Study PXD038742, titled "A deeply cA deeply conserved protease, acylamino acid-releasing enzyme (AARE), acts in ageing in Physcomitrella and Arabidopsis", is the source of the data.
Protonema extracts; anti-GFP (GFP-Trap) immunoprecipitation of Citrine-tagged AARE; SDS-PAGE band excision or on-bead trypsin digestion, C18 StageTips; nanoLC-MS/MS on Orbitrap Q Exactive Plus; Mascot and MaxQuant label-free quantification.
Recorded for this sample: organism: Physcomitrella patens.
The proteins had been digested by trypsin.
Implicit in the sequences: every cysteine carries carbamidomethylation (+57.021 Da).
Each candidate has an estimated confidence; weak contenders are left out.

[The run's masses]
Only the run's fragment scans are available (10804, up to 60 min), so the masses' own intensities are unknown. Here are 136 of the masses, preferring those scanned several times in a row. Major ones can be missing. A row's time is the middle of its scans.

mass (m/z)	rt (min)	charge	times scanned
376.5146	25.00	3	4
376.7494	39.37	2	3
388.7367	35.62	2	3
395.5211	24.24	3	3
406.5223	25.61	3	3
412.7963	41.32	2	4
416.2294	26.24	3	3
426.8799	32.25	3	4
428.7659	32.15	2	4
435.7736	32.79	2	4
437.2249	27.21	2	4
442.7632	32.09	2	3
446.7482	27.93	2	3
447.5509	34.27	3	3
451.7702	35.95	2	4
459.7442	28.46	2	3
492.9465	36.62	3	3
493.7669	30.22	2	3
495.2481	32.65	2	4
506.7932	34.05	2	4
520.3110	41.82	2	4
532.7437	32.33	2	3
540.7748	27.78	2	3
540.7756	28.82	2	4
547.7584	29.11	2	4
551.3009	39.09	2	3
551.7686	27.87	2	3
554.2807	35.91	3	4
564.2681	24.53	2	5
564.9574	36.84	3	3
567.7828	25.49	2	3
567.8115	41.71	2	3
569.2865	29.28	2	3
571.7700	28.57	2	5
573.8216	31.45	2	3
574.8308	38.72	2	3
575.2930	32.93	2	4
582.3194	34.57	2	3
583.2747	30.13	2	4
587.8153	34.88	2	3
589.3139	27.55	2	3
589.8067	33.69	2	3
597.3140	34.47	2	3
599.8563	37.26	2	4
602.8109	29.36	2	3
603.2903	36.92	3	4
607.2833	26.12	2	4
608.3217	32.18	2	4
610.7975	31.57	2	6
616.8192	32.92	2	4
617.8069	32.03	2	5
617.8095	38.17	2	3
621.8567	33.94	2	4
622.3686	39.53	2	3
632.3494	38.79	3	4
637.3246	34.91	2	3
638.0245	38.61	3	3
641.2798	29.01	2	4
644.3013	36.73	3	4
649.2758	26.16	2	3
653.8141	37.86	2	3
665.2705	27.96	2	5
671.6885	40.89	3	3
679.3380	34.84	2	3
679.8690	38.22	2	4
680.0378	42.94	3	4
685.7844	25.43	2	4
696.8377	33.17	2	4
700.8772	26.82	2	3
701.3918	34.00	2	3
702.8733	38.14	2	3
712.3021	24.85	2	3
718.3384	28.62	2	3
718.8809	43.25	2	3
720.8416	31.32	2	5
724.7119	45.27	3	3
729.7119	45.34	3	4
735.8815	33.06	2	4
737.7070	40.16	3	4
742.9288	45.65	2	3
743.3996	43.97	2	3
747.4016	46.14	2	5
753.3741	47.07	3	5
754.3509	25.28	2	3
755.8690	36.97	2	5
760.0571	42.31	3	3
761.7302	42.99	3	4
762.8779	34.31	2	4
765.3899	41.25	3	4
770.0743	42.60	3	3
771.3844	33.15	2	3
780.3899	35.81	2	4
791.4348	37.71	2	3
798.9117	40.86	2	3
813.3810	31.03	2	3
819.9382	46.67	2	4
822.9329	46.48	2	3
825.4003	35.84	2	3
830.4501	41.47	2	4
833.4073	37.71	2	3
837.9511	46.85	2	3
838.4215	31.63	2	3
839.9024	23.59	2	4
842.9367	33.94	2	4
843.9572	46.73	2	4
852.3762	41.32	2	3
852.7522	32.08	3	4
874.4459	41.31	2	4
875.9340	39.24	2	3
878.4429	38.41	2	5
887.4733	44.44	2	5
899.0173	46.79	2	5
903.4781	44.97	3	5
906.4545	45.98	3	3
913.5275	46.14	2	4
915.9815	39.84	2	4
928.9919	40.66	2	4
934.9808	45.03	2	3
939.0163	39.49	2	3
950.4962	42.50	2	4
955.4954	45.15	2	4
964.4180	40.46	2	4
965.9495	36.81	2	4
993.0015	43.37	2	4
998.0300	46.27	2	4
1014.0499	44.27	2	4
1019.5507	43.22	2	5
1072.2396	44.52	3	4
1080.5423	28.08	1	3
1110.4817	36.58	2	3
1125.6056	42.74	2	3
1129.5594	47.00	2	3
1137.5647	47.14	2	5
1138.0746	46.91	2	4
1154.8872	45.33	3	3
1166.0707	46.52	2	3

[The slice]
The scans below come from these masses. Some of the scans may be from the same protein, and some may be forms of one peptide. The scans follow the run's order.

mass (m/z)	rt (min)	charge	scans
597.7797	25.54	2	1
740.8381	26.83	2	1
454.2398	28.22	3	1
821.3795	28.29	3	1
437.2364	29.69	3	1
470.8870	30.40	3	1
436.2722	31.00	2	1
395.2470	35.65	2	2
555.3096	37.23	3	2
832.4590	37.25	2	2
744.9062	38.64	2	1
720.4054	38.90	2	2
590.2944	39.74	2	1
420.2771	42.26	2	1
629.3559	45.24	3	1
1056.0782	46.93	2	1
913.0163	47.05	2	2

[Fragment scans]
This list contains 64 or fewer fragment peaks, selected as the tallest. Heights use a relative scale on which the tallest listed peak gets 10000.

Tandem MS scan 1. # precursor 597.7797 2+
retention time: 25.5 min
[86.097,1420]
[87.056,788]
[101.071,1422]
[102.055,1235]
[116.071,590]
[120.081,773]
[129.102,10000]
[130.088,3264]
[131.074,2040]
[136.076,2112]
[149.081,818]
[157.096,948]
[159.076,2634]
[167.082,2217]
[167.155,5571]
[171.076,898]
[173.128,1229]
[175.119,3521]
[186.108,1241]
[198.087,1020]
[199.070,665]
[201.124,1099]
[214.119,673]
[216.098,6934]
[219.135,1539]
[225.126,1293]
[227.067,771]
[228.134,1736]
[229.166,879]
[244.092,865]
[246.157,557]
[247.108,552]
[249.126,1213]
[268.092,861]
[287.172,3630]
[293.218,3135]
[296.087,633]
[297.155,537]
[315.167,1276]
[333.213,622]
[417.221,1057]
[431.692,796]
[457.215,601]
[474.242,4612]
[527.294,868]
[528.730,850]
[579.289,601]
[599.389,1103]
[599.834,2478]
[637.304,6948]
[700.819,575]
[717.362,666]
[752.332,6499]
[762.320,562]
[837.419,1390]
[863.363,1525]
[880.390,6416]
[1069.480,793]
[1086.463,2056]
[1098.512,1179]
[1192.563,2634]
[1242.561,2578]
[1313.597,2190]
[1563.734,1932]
Top candidate: TGGVQDYGGNAR
Est. probability: 99%
Other contenders: nothing close
Source protein: EF-hand domain-containing protein (LOC112289683, A0A7I4F1A9, Physcomitrium patens)
Assigned peaks: imm N at 87.056; imm Q at 101.071; imm Y at 136.076; b2 at 159.076; y1 at 175.119; b3-H2O at 198.087; internal GGV at 214.119; b3 at 216.098; y2 at 246.157; a4 at 287.172; b4-H2O at 297.155; b4 at 315.167; y4 at 417.221; y8-H2O²⁺ at 431.692; y5-NH3 at 457.215; y5 at 474.242; y6 at 637.304; y7 at 752.332; y8-NH3 at 863.363; y8 at 880.390

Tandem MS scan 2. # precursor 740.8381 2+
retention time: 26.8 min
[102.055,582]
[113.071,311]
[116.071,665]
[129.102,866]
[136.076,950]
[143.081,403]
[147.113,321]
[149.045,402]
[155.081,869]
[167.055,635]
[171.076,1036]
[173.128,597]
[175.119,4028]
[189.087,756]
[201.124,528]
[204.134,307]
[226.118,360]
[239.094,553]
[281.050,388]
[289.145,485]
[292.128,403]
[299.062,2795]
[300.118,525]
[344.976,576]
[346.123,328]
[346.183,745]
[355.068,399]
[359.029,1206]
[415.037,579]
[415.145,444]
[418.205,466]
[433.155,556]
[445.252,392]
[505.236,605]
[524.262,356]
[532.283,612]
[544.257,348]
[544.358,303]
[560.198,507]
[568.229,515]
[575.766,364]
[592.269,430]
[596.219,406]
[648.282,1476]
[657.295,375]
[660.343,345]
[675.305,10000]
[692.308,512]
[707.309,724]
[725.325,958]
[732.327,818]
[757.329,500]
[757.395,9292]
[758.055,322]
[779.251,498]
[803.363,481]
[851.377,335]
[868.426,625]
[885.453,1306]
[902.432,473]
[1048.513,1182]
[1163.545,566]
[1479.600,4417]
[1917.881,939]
Top candidate: STEDYQPQSVGNR
Est. probability: 99%
Other contenders: nothing close
Source protein: EF-hand domain-containing protein (LOC112289683, A0A7I4F1A9, Physcomitrium patens)
Assigned peaks: imm E at 102.055; imm Y at 136.076; b2-H2O at 171.076; y1 at 175.119; b2 at 189.087; b3-H2O at 300.118; internal TED at 346.123; y3 at 346.183; b4-H2O at 415.145; b4 at 433.155; y4 at 445.252; y5 at 532.283; a5 at 568.229; b5 at 596.219; y6 at 660.343; p-NH3²⁺ at 732.327; y7 at 757.395; y8-NH3 at 868.426; y8 at 885.453; y9 at 1048.513; y10 at 1163.545

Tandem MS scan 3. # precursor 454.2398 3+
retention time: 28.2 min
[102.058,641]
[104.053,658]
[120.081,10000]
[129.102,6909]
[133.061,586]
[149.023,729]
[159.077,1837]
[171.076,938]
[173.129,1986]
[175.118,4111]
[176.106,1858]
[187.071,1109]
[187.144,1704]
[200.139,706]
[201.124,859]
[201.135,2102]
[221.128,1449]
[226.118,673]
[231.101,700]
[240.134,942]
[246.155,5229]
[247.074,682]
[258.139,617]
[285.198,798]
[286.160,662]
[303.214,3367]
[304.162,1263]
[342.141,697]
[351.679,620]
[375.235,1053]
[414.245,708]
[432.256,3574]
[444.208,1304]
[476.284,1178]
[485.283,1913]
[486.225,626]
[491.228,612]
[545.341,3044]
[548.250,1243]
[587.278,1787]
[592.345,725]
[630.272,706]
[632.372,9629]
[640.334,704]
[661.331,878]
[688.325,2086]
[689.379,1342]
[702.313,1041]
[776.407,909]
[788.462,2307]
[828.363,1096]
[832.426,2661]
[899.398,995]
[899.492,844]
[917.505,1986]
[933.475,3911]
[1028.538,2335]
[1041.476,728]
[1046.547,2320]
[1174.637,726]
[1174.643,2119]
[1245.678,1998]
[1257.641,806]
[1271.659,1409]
Top candidate: unknown

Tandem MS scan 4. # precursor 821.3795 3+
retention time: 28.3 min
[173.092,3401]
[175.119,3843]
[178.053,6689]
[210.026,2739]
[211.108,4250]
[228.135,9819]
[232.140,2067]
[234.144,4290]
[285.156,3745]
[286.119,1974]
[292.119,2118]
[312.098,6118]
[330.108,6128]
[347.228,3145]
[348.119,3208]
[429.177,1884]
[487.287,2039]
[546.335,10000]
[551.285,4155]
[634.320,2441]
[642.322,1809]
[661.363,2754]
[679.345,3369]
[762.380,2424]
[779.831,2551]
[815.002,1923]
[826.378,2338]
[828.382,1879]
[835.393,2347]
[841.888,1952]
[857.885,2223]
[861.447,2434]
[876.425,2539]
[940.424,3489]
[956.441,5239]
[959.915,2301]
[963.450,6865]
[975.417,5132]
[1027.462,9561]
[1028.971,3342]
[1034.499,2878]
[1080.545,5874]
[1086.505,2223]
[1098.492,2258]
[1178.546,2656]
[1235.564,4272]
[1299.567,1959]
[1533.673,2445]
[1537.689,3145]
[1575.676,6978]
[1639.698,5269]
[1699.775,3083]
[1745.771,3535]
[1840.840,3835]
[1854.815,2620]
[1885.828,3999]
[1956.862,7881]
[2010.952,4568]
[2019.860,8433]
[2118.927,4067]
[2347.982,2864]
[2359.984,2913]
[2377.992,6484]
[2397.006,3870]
Top candidate: VQGYADKVSSGAGGSASNM(ox)QGM(ox)LSK
Est. probability: 99%
Other contenders: nothing close
Source protein: Uncharacterized protein (LOC112281545, A9TQB2, Physcomitrium patens)
Assigned peaks: b2-NH3 at 211.108; b2 at 228.135; y2 at 234.144; b3 at 285.156; y3 at 347.228; y5-CH4SO at 487.287; y5 at 551.285; y6 at 679.345; b7 at 762.380; y7 at 826.378; y18-H2O²⁺ at 841.888; b8 at 861.447; y8-CH4SO at 876.425; y8 at 940.424; y9-CH4SO at 963.450; y9 at 1027.462; y10-CH4SO at 1034.499; y10 at 1098.492; y12-CH4SO at 1178.546; y13-CH4SO at 1235.564; y13 at 1299.567; y17-CH4SO at 1537.689

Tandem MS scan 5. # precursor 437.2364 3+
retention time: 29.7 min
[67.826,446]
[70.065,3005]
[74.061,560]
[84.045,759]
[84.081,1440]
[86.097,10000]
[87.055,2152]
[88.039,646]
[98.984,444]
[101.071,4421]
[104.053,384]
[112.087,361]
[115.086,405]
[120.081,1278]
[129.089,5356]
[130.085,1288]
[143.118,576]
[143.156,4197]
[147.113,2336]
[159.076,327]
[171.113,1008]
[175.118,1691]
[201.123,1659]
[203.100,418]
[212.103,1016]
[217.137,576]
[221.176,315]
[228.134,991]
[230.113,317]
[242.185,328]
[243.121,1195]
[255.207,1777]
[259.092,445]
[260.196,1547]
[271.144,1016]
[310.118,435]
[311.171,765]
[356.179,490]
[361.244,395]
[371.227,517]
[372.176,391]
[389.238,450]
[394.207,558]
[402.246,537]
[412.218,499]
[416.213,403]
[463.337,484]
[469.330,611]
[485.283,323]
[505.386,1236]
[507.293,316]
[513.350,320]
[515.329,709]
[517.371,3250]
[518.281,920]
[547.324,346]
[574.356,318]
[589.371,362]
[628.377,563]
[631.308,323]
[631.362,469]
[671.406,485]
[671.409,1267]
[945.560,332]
Top candidate: no peptide assigned

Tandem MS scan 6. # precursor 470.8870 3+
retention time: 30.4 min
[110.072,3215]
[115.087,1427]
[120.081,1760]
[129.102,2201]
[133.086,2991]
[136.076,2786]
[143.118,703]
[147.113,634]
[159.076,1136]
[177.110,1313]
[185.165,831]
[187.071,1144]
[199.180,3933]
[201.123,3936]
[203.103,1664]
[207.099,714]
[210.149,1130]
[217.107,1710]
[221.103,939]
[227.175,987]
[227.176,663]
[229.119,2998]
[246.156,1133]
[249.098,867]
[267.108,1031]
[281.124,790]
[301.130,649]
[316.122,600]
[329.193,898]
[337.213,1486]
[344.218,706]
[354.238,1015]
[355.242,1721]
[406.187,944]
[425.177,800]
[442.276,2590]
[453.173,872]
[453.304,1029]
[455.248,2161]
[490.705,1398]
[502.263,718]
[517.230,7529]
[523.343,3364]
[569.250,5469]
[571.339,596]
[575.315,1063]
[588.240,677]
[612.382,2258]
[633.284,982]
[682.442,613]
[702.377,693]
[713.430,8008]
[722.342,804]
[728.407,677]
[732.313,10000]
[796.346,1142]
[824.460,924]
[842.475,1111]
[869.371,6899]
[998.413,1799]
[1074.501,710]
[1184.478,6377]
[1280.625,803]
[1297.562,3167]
Top candidate: ILGEEHYYCAR
Est. probability: 99%
Other contenders: nothing close
Source protein: ATP synthase subunit beta (LOC112283663, A0A2K1KEA8, Physcomitrium patens)
Assigned peaks: imm H at 110.072; imm Y at 136.076; a2 at 199.180; b2 at 227.175; y2 at 246.156; y3 at 406.187; internal GEEH at 453.173; y7-H2O²⁺ at 490.705; y4 at 569.250; y5 at 732.313; y6 at 869.371; y7 at 998.413; y9 at 1184.478; y10 at 1297.562

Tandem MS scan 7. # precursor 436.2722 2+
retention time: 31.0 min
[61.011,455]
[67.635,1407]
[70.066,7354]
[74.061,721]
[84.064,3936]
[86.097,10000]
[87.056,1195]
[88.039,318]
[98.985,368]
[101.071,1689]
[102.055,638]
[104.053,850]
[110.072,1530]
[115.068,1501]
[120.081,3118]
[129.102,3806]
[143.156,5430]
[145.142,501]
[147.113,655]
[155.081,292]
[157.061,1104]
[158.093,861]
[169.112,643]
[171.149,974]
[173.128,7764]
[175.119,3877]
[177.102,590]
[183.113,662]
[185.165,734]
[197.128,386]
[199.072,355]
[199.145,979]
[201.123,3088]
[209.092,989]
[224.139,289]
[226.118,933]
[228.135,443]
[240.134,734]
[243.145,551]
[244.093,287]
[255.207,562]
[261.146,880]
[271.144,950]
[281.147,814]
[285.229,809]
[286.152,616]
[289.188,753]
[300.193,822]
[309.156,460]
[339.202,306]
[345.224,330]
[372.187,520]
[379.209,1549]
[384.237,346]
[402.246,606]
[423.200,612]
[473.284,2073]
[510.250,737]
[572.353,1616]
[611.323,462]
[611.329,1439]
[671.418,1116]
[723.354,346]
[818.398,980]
Top candidate: SIVVAVQR
Est. probability: 99%
Other contenders: nothing close
Source protein: Small ribosomal subunit protein uS17c (LOC112285812, A0A2K1LBI6, Physcomitrium patens)
Assigned peaks: imm L/I at 86.097; imm Q at 101.071; y1-NH3 at 158.093; a2 at 173.128; y1 at 175.119; b2-H2O at 183.113; b2 at 201.123; y2-NH3 at 286.152; b3 at 300.193; y3-H2O at 384.237; y3 at 402.246; y4 at 473.284; y5 at 572.353; y6 at 671.418

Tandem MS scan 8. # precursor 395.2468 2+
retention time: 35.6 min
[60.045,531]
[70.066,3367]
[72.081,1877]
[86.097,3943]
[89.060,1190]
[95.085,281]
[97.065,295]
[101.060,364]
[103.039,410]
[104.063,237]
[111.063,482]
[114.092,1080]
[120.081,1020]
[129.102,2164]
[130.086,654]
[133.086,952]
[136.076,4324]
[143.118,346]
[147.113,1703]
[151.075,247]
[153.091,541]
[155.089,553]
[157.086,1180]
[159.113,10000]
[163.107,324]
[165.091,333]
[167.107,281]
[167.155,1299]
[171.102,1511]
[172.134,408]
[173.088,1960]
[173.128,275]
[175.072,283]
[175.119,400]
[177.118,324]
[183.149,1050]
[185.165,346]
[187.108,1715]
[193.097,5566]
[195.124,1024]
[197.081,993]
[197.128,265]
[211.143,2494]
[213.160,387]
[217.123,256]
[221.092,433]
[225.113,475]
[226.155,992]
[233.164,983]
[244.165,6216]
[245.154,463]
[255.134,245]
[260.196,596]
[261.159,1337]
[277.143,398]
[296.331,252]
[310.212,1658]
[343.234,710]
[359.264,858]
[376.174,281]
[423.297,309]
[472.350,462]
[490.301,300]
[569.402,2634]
Top candidate: SVLFVPK
Est. probability: 45%
Other contenders: SVIFVPK, probability 45%
I/L variants: identical fragment masses.
Source protein: Histidine kinase/HSP90-like ATPase domain-containing protein (LOC112286538, A9TFM2, Physcomitrium patens)
Assigned peaks, assuming the first: a1 at 60.045; imm P at 70.066; imm V at 72.081; imm L/I at 86.097; imm F at 120.081; y1-H2O at 129.102; y1-NH3 at 130.086; y1 at 147.113; a2 at 159.113; internal VL-CO at 185.165; b2 at 187.108; internal VP at 197.128; internal VL at 213.160; y2-H2O at 226.155; internal LF-CO at 233.164; y2 at 244.165; internal LF at 261.159; y3 at 343.234; y4 at 490.301

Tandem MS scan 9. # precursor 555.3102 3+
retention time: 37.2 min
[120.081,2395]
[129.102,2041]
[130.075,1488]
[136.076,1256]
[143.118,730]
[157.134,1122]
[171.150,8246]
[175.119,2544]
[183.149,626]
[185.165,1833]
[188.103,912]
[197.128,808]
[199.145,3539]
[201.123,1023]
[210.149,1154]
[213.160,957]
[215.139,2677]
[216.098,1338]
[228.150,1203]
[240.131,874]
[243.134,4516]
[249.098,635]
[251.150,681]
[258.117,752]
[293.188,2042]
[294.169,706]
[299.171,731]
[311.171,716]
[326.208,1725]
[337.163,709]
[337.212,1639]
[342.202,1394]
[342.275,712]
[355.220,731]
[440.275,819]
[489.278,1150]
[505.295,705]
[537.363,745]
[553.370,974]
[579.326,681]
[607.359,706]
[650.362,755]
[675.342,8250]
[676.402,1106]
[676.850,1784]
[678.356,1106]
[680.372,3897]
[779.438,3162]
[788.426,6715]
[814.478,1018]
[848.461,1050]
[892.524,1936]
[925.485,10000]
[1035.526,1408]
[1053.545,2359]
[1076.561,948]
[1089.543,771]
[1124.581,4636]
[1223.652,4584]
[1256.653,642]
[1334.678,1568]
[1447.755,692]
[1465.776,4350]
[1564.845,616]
Top candidate: VVLEVAQHLGENTVR
Est. probability: 99%
Other contenders: nothing close
Source protein: ATP synthase subunit beta (LOC112283663, A0A2K1KEA8, Physcomitrium patens)
Assigned peaks: a2 at 171.150; y1 at 175.119; internal VL-CO at 185.165; internal NT-CO at 188.103; b2 at 199.145; internal TV at 201.123; internal VL at 213.160; internal LE-CO at 215.139; internal NT at 216.098; internal LE at 243.134; internal HL at 251.150; internal VAQ at 299.171; internal AQH at 337.163; internal VLE at 342.202; y4 at 489.278; y6 at 675.342; y12²⁺ at 676.850; y7 at 788.426; y8 at 925.485; y9-H2O at 1035.526; y9 at 1053.545; y10 at 1124.581; y11 at 1223.652; y12-H2O at 1334.678; y13-H2O at 1447.755; y13 at 1465.776; y14 at 1564.845

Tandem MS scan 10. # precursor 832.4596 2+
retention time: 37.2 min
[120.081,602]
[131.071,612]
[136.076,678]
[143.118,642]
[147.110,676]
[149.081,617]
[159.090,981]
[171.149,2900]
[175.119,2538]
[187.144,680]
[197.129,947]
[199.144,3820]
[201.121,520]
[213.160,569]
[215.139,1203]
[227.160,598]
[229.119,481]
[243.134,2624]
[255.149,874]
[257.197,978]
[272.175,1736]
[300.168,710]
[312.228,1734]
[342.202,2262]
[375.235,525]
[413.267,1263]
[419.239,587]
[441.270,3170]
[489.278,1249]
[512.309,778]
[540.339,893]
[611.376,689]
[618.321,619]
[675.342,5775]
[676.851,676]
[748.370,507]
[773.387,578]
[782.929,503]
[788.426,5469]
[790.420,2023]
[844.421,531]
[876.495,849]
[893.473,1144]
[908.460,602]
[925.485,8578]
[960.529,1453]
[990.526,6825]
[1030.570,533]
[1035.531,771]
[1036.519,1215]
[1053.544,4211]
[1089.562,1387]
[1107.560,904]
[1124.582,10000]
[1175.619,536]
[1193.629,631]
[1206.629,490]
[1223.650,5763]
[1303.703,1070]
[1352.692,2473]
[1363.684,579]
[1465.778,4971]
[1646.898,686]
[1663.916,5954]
The same neutral mass as scan 9, at another charge and at about the same time. Recurring here: scan 9's y6, y7, y8, y9, y10, y11, y12²⁺ and y13.
Top candidate: VVLEVAQHLGENTVR
Est. probability: 99%
Other contenders: nothing close
Source protein: ATP synthase subunit beta (LOC112283663, A0A2K1KEA8, Physcomitrium patens)
Assigned peaks: a2 at 171.149; y1 at 175.119; b2 at 199.144; internal TV at 201.121; internal VL at 213.160; internal LE-CO at 215.139; internal EV at 229.119; internal LE at 243.134; b3 at 312.228; internal VLE at 342.202; y3 at 375.235; b4 at 441.270; y4 at 489.278; b5 at 540.339; b6 at 611.376; y5 at 618.321; y6 at 675.342; y12²⁺ at 676.851; y14²⁺ at 782.929; y7 at 788.426; b8 at 876.495; y8-NH3 at 908.460; y8 at 925.485; y9-H2O at 1035.531; y9-NH3 at 1036.519; y9 at 1053.544; y10-NH3 at 1107.560; y10 at 1124.582; y11-NH3 at 1206.629; y11 at 1223.650; y12 at 1352.692; y13 at 1465.778; p at 1663.916

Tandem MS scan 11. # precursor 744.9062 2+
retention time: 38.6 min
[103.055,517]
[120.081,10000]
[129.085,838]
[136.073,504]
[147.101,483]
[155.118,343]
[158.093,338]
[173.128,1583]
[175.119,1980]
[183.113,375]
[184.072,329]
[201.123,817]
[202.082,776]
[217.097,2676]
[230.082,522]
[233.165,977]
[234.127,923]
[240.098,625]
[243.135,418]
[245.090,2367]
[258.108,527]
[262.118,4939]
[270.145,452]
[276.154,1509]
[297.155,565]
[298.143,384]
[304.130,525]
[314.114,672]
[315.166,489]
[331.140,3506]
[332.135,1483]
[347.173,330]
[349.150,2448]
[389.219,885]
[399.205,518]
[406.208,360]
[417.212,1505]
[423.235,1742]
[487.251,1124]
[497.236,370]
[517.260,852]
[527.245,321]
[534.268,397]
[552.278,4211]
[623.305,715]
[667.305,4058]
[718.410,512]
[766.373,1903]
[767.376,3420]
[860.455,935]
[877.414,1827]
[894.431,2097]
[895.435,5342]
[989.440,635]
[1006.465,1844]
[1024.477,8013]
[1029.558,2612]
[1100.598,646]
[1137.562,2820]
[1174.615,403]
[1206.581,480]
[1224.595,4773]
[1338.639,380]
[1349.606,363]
Top candidate: IFQAPDVSQITAAK
Est. probability: 60%
Other contenders: nothing close
Source protein: Small ribosomal subunit protein uS17c (LOC112285812, A0A2K1LBI6, Physcomitrium patens), if the peptide is right
Assigned peaks: imm F at 120.081; y2-NH3 at 201.123; a2 at 233.165; b3 at 389.219; y7 at 718.410; y10 at 1029.558; y11 at 1100.598

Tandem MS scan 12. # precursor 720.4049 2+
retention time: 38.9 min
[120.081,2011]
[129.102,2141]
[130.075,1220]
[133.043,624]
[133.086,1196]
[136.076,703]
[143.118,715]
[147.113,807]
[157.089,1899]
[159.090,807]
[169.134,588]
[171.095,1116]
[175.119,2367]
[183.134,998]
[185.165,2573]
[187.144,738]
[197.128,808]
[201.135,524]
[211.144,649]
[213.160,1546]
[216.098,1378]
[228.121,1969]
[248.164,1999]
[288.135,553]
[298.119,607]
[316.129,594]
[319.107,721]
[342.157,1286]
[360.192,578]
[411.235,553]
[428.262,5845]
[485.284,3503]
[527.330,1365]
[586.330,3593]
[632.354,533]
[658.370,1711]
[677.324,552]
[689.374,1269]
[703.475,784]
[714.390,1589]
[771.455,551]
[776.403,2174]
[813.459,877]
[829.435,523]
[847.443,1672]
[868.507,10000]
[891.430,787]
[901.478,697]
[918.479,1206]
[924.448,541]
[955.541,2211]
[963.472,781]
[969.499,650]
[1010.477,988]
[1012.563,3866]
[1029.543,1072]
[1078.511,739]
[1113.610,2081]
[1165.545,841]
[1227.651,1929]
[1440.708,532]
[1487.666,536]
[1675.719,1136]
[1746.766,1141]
Top candidate: VLNTGSPIMVPVGR
Est. probability: 99%
Other contenders: nothing close
Source protein: ATP synthase subunit beta (LOC112283663, A0A2K1KEA8, Physcomitrium patens)
Assigned peaks: y1 at 175.119; a2 at 185.165; b2 at 213.160; y4-NH3 at 411.235; y4 at 428.262; y5 at 527.330; y6 at 658.370; y7 at 771.455; y8 at 868.507; y9 at 955.541; y11 at 1113.610; y12 at 1227.651

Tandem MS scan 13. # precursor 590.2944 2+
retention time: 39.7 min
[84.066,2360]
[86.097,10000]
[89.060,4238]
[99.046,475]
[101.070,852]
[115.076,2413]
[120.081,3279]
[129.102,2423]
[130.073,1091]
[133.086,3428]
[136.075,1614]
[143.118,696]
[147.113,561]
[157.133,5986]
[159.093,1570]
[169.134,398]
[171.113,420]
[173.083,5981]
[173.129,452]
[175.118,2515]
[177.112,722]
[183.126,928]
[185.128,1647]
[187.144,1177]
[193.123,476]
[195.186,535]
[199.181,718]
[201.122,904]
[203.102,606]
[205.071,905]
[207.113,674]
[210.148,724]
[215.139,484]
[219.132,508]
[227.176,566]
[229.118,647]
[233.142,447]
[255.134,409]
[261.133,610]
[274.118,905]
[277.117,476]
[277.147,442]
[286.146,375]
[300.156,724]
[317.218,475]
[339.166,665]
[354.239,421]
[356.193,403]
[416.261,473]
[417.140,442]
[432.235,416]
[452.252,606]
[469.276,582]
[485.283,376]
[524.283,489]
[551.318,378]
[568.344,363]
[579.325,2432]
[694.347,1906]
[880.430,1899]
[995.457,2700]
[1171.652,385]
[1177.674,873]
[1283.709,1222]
Top candidate: AIDWDYLQR
Est. probability: 99%
Other contenders: nothing close
Source protein: Uncharacterized protein (LOC112273421, A9T1X0, Physcomitrium patens)
Assigned peaks: imm L/I at 86.097; imm Q at 101.070; imm Y at 136.075; a2 at 157.133; imm W at 159.093; y1 at 175.118; b2 at 185.128; internal ID-CO at 201.122; internal ID at 229.118; b3 at 300.156; y5-NH3²⁺ at 339.166; y3 at 416.261; internal DWD at 417.140; y4 at 579.325; y5 at 694.347; y6 at 880.430; y7 at 995.457

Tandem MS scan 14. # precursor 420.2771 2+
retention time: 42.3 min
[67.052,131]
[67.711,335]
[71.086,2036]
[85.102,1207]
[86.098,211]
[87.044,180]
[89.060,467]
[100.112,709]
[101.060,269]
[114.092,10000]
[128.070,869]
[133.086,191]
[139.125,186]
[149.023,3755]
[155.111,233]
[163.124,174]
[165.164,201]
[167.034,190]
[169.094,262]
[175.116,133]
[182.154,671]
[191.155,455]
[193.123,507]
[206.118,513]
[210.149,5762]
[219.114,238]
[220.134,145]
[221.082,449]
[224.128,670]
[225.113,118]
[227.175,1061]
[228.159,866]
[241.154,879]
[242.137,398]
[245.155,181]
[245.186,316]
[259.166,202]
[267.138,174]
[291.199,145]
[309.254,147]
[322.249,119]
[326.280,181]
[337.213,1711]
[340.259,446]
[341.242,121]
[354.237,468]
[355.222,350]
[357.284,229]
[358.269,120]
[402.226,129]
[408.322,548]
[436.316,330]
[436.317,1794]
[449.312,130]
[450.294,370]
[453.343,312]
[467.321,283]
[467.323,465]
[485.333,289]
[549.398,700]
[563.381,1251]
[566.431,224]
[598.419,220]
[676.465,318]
Top candidate: no reliable match

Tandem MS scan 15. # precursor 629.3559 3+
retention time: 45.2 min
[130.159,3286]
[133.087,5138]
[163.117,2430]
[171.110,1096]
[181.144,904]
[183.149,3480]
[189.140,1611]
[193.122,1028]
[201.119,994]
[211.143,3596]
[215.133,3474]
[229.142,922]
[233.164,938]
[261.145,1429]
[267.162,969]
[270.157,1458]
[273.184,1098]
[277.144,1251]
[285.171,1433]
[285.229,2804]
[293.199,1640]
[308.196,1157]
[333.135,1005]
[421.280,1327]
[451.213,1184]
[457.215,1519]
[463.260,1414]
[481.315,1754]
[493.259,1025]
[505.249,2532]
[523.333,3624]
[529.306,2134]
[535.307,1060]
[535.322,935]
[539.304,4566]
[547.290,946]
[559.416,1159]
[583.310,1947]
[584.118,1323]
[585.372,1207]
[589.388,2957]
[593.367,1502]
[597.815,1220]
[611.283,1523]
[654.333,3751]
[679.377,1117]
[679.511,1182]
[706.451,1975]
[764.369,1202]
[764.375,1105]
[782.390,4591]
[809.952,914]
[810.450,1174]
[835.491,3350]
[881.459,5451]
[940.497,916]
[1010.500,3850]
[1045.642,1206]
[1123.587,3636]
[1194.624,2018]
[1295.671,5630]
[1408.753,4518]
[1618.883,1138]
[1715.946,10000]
Top candidate: GLPPILTALEVQDHNLR
Est. probability: 99%
Other contenders: nothing close
Source protein: ATP synthase subunit beta (LOC112283663, A0A2K1KEA8, Physcomitrium patens)
Assigned peaks: y4²⁺ at 270.157; internal LPP at 308.196; internal LPPI at 421.280; y4 at 539.304; internal PPILTA at 593.367; y10²⁺ at 597.815; y5 at 654.333; y6-H2O at 764.375; y6 at 782.390; y14²⁺ at 809.952; y14²⁺ iso1 at 810.450; y7 at 881.459; y8 at 1010.500; y9 at 1123.587; y10 at 1194.624; y11 at 1295.671; y12 at 1408.753; y14 at 1618.883; y15 at 1715.946

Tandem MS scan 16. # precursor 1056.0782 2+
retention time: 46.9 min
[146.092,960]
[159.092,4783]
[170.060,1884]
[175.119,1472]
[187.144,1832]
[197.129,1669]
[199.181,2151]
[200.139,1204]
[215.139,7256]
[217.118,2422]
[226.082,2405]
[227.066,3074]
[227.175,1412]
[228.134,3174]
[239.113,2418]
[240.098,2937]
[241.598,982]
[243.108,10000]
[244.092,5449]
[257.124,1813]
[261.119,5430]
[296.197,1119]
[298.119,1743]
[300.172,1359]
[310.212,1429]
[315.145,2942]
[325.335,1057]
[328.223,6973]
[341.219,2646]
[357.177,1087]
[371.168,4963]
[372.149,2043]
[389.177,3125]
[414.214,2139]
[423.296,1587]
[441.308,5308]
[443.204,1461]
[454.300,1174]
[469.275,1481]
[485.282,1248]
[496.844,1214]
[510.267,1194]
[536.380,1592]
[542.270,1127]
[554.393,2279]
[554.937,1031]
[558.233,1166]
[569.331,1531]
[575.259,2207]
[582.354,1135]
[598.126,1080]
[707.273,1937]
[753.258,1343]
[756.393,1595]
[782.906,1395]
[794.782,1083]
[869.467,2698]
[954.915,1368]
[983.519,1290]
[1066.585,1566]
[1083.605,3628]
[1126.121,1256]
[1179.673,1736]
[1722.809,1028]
Top candidate: not identified

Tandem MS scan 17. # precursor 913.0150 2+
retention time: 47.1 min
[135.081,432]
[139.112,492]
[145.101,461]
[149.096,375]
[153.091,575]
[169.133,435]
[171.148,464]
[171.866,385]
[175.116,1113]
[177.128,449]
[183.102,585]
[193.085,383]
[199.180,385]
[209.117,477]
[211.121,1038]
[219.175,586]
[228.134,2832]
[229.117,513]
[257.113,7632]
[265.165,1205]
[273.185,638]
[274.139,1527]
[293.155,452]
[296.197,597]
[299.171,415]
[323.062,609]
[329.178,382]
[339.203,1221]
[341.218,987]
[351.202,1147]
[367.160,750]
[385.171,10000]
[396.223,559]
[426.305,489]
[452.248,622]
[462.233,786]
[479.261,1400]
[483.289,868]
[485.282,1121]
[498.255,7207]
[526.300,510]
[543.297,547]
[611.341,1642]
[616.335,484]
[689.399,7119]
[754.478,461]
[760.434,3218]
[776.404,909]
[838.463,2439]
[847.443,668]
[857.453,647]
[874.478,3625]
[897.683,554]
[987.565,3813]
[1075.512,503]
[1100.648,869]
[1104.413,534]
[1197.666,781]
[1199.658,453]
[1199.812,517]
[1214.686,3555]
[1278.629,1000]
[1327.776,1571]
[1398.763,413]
Top candidate: no peptide assigned

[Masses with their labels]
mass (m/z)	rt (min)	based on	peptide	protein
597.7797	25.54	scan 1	TGGVQDYGGNAR	EF-hand domain-containing protein (A0A7I4F1A9)
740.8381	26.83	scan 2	STEDYQPQSVGNR	EF-hand domain-containing protein (A0A7I4F1A9)
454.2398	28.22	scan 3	no label	-
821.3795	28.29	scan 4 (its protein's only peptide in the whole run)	VQGYADKVSSGAGGSASNM(ox)QGM(ox)LSK	Uncharacterized protein (A9TQB2) (rests on one peptide)
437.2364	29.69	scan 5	no label	-
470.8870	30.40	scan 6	ILGEEHYYCAR	ATP synthase subunit beta (A0A2K1KEA8)
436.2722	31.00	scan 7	SIVVAVQR	Small ribosomal subunit protein uS17c (A0A2K1LBI6)
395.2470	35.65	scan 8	SVLFVPK (I or L uncertain)	Histidine kinase/HSP90-like ATPase domain-containing protein (A9TFM2)
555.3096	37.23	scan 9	VVLEVAQHLGENTVR	ATP synthase subunit beta (A0A2K1KEA8)
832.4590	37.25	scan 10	VVLEVAQHLGENTVR	ATP synthase subunit beta (A0A2K1KEA8)
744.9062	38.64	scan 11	IFQAPDVSQITAAK (uncertain)	Small ribosomal subunit protein uS17c (A0A2K1LBI6), if the peptide is right
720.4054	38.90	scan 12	VLNTGSPIMVPVGR	ATP synthase subunit beta (A0A2K1KEA8)
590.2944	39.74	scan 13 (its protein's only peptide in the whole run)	AIDWDYLQR	Uncharacterized protein (A9T1X0) (rests on one peptide)
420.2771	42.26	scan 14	no label	-
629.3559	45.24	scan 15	GLPPILTALEVQDHNLR	ATP synthase subunit beta (A0A2K1KEA8)
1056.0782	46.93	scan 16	no label	-
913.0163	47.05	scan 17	no label	-

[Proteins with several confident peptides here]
- Scans 1 and 2: 2 peptides of EF-hand domain-containing protein (LOC112289683, A0A7I4F1A9, Physcomitrium patens). These scans cover residues 181-193 and 396-407 of its 1309 residues.
- Scans 6, 9, 10, 12 and 15: 4 peptides of ATP synthase subunit beta (LOC112283663, A0A2K1KEA8, Physcomitrium patens). These scans cover residues 101-132, 148-161 and 437-447 of its 553 residues.